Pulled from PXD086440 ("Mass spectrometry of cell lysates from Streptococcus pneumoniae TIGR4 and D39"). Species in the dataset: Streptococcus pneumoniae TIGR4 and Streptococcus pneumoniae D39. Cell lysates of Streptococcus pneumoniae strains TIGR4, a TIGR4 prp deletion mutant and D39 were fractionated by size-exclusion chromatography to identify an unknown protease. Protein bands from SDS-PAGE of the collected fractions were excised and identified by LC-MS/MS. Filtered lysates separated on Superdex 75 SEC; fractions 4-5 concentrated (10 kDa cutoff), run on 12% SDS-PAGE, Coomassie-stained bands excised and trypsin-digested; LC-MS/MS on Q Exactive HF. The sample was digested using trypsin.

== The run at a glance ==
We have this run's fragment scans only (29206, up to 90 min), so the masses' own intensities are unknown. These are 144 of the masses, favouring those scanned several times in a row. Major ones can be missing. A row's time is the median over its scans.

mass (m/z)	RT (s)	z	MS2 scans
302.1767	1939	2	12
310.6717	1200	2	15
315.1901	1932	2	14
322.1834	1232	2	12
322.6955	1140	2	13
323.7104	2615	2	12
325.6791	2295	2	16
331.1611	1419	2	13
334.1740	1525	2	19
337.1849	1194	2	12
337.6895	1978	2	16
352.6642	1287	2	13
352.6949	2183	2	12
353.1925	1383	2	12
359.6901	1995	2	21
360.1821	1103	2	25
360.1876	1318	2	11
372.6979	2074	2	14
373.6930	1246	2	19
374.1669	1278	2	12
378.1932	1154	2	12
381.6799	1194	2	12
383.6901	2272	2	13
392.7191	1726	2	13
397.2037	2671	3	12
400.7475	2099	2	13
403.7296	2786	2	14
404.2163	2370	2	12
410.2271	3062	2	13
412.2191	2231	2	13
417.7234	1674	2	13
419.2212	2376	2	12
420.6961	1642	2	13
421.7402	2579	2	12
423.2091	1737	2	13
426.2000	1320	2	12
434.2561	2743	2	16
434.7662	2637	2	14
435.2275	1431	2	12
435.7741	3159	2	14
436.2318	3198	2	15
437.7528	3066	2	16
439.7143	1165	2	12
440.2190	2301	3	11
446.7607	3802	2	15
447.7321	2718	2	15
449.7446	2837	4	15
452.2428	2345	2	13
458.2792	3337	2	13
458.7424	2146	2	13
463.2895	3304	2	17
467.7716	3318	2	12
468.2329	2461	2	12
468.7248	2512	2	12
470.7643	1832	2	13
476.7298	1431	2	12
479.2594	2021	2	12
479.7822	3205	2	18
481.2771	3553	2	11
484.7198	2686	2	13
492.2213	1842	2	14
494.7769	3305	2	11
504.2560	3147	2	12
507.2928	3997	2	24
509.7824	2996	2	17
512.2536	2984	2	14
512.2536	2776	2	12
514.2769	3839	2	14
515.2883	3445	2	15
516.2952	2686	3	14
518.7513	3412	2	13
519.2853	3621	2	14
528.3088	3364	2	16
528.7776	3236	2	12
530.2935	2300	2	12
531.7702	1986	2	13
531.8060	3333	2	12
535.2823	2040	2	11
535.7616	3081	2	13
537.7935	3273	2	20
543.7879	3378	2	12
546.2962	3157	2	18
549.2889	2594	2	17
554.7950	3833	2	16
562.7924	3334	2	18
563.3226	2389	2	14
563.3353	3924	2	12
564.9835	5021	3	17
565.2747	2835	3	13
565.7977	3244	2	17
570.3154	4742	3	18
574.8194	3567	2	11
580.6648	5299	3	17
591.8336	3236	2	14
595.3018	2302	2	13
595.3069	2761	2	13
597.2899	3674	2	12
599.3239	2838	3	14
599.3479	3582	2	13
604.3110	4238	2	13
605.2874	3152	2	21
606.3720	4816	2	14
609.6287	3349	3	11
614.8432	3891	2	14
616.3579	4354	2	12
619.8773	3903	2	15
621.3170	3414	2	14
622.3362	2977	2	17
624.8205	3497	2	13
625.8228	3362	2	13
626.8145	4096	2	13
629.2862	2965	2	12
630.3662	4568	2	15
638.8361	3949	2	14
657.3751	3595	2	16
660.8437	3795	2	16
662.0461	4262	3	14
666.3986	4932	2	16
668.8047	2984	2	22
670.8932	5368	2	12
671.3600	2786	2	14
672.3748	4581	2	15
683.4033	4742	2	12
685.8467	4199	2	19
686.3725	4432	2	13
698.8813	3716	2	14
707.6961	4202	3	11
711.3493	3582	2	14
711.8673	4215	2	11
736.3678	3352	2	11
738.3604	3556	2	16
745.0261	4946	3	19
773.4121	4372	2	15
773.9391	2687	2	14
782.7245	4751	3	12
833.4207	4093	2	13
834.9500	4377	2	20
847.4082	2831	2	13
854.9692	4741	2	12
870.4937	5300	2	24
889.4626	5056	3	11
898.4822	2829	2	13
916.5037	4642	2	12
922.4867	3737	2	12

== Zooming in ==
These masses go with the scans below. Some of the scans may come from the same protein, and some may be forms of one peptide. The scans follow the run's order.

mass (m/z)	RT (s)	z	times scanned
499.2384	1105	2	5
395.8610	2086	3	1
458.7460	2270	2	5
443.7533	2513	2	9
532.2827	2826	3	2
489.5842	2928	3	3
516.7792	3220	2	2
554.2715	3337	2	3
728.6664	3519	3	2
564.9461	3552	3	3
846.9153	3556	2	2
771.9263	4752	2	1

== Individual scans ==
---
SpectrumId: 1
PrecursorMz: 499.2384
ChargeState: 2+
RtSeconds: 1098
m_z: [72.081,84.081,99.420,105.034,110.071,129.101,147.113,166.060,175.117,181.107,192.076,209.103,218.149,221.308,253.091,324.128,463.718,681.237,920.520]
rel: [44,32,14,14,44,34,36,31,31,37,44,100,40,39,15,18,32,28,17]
ID: AHDENNVAK
Conf.: 0.99
Fragment annotation:
209.103 → b2
72.081 → Imm-V
110.071 → Imm-H
218.149 → y2
181.107 → a2
147.113 → y1
129.101 → y1-H2O
463.718 → y8++
84.081 → Imm-K-NH3
324.128 → b3
253.091 → HD internal

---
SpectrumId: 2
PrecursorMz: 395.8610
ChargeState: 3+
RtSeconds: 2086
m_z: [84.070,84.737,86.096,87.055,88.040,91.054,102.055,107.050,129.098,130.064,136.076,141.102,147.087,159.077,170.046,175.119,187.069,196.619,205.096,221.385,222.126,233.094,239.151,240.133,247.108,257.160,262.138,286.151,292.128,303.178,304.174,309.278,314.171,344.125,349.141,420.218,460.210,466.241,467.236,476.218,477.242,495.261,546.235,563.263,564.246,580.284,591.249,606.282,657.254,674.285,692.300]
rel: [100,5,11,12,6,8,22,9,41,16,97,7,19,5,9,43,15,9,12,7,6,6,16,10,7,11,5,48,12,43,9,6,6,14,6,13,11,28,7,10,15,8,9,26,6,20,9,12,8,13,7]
ID: KQYGENYQR
Conf.: 0.99
Fragment annotation:
136.076 → Imm-Y
286.151 → y2-NH3
303.178 → y2
175.119 → y1
466.241 → y3
563.263 → y4-NH3
102.055 → Imm-E
580.284 → y4
239.151 → b2-H2O
477.242 → b4
420.218 → b3
87.055 → Imm-N
292.128 → QY internal
606.282 → b5
257.160 → b2
460.210 → b4-NH3
240.133 → b2-NH3
692.300 → y5-NH3

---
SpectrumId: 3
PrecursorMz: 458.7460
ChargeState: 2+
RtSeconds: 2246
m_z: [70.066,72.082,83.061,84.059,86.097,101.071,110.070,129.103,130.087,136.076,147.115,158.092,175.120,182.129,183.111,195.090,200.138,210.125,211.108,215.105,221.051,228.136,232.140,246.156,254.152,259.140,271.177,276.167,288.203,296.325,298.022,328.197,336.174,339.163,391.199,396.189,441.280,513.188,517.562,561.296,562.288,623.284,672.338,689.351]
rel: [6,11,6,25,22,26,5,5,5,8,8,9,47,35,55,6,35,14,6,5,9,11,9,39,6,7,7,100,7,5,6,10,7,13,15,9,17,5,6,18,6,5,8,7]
ID: QVQGIDTR
Conf.: 0.99
Fragment annotation:
276.167 → y2
175.120 → y1
200.138 → a2
101.071 → a1
86.097 → Imm-L/I
561.296 → y5
391.199 → y3
210.125 → b2-H2O
339.163 → b3-NH3
72.082 → Imm-V
228.136 → b2
328.197 → a3
158.092 → y1-NH3
396.189 → b4-NH3
672.338 → y6-NH3
689.351 → y6
336.174 → y6-H2O++
259.140 → y2-NH3
211.108 → b2-NH3

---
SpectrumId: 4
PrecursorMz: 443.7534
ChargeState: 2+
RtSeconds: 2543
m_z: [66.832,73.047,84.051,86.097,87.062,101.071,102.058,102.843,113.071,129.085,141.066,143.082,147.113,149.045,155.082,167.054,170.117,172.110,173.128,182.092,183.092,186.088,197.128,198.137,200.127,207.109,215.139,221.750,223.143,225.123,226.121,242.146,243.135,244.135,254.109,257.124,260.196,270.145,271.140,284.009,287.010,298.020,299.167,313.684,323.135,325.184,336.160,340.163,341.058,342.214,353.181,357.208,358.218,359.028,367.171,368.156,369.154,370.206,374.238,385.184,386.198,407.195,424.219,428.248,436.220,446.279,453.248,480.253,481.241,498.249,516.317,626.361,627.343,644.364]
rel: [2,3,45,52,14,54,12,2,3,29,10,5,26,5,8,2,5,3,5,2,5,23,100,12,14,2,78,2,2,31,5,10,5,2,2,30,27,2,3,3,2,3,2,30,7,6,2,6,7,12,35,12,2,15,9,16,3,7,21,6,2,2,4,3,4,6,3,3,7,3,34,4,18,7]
ID: ELQAANIK
Conf.: 0.99
Fragment annotation:
215.139 → a2
101.071 → Imm-Q
86.097 → Imm-L/I
353.181 → b3-H2O
516.317 → y5
225.123 → b2-H2O
257.124 → AAN internal
260.196 → y2
147.113 → y1
374.238 → y3
627.343 → y6-NH3
357.208 → y3-NH3
644.364 → y6
370.206 → AANI internal
385.184 → QAAN internal
243.135 → b2
424.219 → b4-H2O
428.248 → y4-NH3
271.140 → QAA internal
223.143 → y4++

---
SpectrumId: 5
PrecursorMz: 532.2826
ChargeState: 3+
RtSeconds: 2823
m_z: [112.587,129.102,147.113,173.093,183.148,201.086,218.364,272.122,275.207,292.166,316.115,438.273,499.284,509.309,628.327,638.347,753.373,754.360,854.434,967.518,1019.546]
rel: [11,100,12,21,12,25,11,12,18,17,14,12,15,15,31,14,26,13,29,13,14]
ID: KVAEAELTDEAYKK
Conf.: 0.99
Fragment annotation:
129.102 → y1-H2O
628.327 → b6
854.434 → y7
753.373 → y6
201.086 → AE internal
173.093 → AE-CO internal
275.207 → y2
292.166 → YK internal
499.284 → b5
509.309 → y4
638.347 → y5
316.115 → DEA internal
967.518 → y8
272.122 → AEA internal
147.113 → y1
438.273 → y3

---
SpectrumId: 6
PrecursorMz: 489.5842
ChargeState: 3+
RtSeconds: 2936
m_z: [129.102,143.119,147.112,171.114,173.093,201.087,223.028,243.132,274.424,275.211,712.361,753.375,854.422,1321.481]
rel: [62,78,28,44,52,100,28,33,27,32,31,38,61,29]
Against scan 5, this peptide measures about 128.10 Da lighter. The peaks in common include scan 5's y1, y6 and y7.
ID: VAEAELTDEAYKK
Conf.: 0.90
Fragment annotation:
201.087 → AE internal
143.119 → a2
129.102 → y1-H2O
854.422 → y7
173.093 → AE-CO internal
171.114 → b2
753.375 → y6
243.132 → EL internal
147.112 → y1

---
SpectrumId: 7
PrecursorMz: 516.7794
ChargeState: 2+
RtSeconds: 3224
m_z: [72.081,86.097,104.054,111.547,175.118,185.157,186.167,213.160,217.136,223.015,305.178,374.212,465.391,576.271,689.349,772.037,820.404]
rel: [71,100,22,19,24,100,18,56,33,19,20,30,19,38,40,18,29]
ID: VLMLSDQAR
Conf.: 0.99
Fragment annotation:
86.097 → Imm-L/I
72.081 → Imm-V
213.160 → b2
689.349 → y6
576.271 → y5
374.212 → y3
820.404 → y7
175.118 → y1
104.054 → Imm-M

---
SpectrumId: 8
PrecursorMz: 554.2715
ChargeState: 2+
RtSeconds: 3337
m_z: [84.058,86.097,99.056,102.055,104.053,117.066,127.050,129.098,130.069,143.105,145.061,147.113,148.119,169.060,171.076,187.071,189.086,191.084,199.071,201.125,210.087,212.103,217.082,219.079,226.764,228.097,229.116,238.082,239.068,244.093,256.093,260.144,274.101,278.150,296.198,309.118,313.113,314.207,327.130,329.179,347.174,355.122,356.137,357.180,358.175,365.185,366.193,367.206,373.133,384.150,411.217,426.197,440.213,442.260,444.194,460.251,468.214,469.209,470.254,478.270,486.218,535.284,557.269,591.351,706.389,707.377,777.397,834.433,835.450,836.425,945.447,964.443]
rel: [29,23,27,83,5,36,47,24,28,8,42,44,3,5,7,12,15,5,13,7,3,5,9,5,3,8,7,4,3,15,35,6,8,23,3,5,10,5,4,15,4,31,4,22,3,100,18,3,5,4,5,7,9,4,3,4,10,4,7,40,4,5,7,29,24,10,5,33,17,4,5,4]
ID: GSEGADLISMK
Conf.: 0.99
Fragment annotation:
365.185 → y3
102.055 → Imm-E
127.050 → b2-H2O
147.113 → y1
145.061 → b2
478.270 → y4
117.066 → a2
256.093 → b3-H2O
834.433 → y8
591.351 → y5
706.389 → y6
86.097 → Imm-L/I
278.150 → y2
189.086 → SE-CO internal
244.093 → GAD internal
199.071 → SE-H2O internal
187.071 → EG internal
313.113 → b4-H2O
217.082 → SE internal
274.101 → b3
229.116 → DL internal
201.125 → IS internal
260.144 → y2-H2O
191.084 → SM-CO internal
169.060 → EG-H2O internal
314.207 → LIS internal
104.053 → Imm-M
219.079 → SM internal
373.133 → EGAD internal
460.251 → y4-H2O
347.174 → y3-H2O
384.150 → b5-H2O
296.198 → LIS-H2O internal

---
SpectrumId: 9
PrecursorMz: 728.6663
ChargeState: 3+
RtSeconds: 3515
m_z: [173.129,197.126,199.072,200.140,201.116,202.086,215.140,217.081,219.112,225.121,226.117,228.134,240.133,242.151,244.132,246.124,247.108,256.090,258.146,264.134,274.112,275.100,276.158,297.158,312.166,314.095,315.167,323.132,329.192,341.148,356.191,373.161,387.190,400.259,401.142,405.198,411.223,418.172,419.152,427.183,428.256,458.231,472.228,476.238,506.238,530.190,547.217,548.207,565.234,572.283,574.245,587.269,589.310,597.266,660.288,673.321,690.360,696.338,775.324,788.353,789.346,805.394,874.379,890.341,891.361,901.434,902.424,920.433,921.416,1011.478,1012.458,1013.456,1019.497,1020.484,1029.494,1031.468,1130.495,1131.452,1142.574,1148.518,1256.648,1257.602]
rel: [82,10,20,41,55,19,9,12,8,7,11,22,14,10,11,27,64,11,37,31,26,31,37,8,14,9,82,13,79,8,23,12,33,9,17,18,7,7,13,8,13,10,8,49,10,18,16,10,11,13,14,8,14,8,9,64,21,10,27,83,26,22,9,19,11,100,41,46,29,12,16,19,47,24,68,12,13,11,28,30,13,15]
ID: QYGSELDDKEVDDTIAEEK
Conf.: 0.99
Fragment annotation:
788.353 → y7-NH3
476.238 → y4
1019.497 → y9
920.433 → y8
902.424 → y8-H2O
258.146 → y2-H2O
276.158 → y2
387.190 → y3-H2O
275.100 → b2-NH3
264.134 → a2
1148.518 → y10
775.324 → b7-H2O
789.346 → b14-H2O++
805.394 → y7
690.360 → y6
890.341 → b8-H2O
405.198 → y3
547.217 → b5-H2O
589.310 → y5
574.245 → b10-H2O++
419.152 → b4-NH3
572.283 → y5-NH3
565.234 → b5
548.207 → b5-NH3
696.338 → y12++
458.231 → y4-H2O
660.288 → b6-H2O
418.172 → b4-H2O

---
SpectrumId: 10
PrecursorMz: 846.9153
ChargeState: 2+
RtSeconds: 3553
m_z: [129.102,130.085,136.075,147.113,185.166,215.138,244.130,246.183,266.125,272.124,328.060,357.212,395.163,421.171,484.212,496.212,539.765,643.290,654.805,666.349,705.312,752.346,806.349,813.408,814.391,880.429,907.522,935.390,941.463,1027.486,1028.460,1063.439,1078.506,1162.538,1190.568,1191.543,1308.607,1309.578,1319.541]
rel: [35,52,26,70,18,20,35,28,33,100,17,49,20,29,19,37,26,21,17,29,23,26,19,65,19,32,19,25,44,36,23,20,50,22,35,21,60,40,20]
ID: GDVITEHQFYEQVK
Conf.: 0.99
Fragment annotation:
272.124 → b3
147.113 → y1
813.408 → y6
1308.607 → y10
130.085 → y1-NH3
357.212 → y3-NH3
941.463 → y7
496.212 → TEHQ internal
1027.486 → b9
129.102 → y1-H2O
1190.568 → b10
244.130 → a3
266.125 → HQ internal
880.429 → b8
421.171 → YEQ internal
666.349 → y5
246.183 → y2
136.075 → Imm-Y
752.346 → b7
539.765 → y8++
215.138 → IT internal
395.163 → EHQ internal
654.805 → y10++

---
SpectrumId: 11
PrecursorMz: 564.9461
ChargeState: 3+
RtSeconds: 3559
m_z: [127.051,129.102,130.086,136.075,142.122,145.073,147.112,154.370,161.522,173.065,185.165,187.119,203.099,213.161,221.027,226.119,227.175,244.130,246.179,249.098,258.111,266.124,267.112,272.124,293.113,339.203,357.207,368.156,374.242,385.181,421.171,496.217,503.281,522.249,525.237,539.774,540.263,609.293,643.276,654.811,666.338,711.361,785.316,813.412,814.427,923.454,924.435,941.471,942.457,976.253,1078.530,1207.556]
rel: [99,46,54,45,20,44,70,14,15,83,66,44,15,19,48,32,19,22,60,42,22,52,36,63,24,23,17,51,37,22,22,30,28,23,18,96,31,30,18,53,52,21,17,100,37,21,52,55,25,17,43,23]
The same neutral mass as scan 10, at another charge and at about the same time. Recurring here: scan 10's b3, y1, y2, y5, y6, y7, y8++ and y10++.
ID: GDVITEHQFYEQVK
Conf.: 0.99
Fragment annotation:
813.412 → y6
539.774 → y8++
147.112 → y1
185.165 → VI-CO internal
272.124 → b3
246.179 → y2
941.471 → y7
130.086 → y1-NH3
654.811 → y10++
924.435 → y7-NH3
266.124 → HQ internal
666.338 → y5
368.156 → TEH internal
129.102 → y1-H2O
136.075 → Imm-Y
1078.530 → y8
374.242 → y3
496.217 → TEHQ internal
503.281 → y4
293.113 → YE internal
1207.556 → y9
421.171 → YEQ internal
244.130 → a3
711.361 → y11++
923.454 → y7-H2O
213.161 → VI internal
357.207 → y3-NH3

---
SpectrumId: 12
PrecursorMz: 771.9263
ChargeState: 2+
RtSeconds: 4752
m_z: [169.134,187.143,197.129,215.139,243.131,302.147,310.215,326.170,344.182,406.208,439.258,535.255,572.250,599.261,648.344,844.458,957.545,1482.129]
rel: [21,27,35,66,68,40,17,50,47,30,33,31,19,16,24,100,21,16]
ID: IETLELPVIEC(cam)VK
Conf.: 0.99
Fragment annotation:
844.458 → y7
243.131 → b2
215.139 → a2
326.170 → b3-H2O
344.182 → b3
197.129 → PV internal
439.258 → b4-H2O
535.255 → y4
406.208 → y3
648.344 → y5
957.545 → y8
169.134 → PV-CO internal
310.215 → LPV internal

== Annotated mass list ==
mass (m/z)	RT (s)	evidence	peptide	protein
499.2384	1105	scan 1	AHDENNVAK	rpsQ
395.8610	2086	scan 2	KQYGENYQR	prsA
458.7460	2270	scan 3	QVQGIDTR	sufD
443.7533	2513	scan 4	ELQAANIK	prsA
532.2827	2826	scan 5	KVAEAELTDEAYKK	prsA
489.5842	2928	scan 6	VAEAELTDEAYKK	prsA
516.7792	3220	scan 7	VLMLSDQAR	sufD
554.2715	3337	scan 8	GSEGADLISMK	prsA
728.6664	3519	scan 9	QYGSELDDKEVDDTIAEEK	prsA
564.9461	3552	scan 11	GDVITEHQFYEQVK	prsA
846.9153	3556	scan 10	GDVITEHQFYEQVK	prsA
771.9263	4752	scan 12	IETLELPVIEC(cam)VK	a variant or close relative of sufD

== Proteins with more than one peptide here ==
- Scans 2, 4, 5, 6, 8, 9, 10 and 11: 7 peptides of Foldase protein PrsA (prsA, Q04KU8). These scans cover residues 24-48, 69-96, 124-137 and 278-285 of its 313 residues.
- Scans 3, 7 and 12: 3 peptides of FeS assembly protein SufD (sufD, A0A0H2ZMP6) or of its close relatives.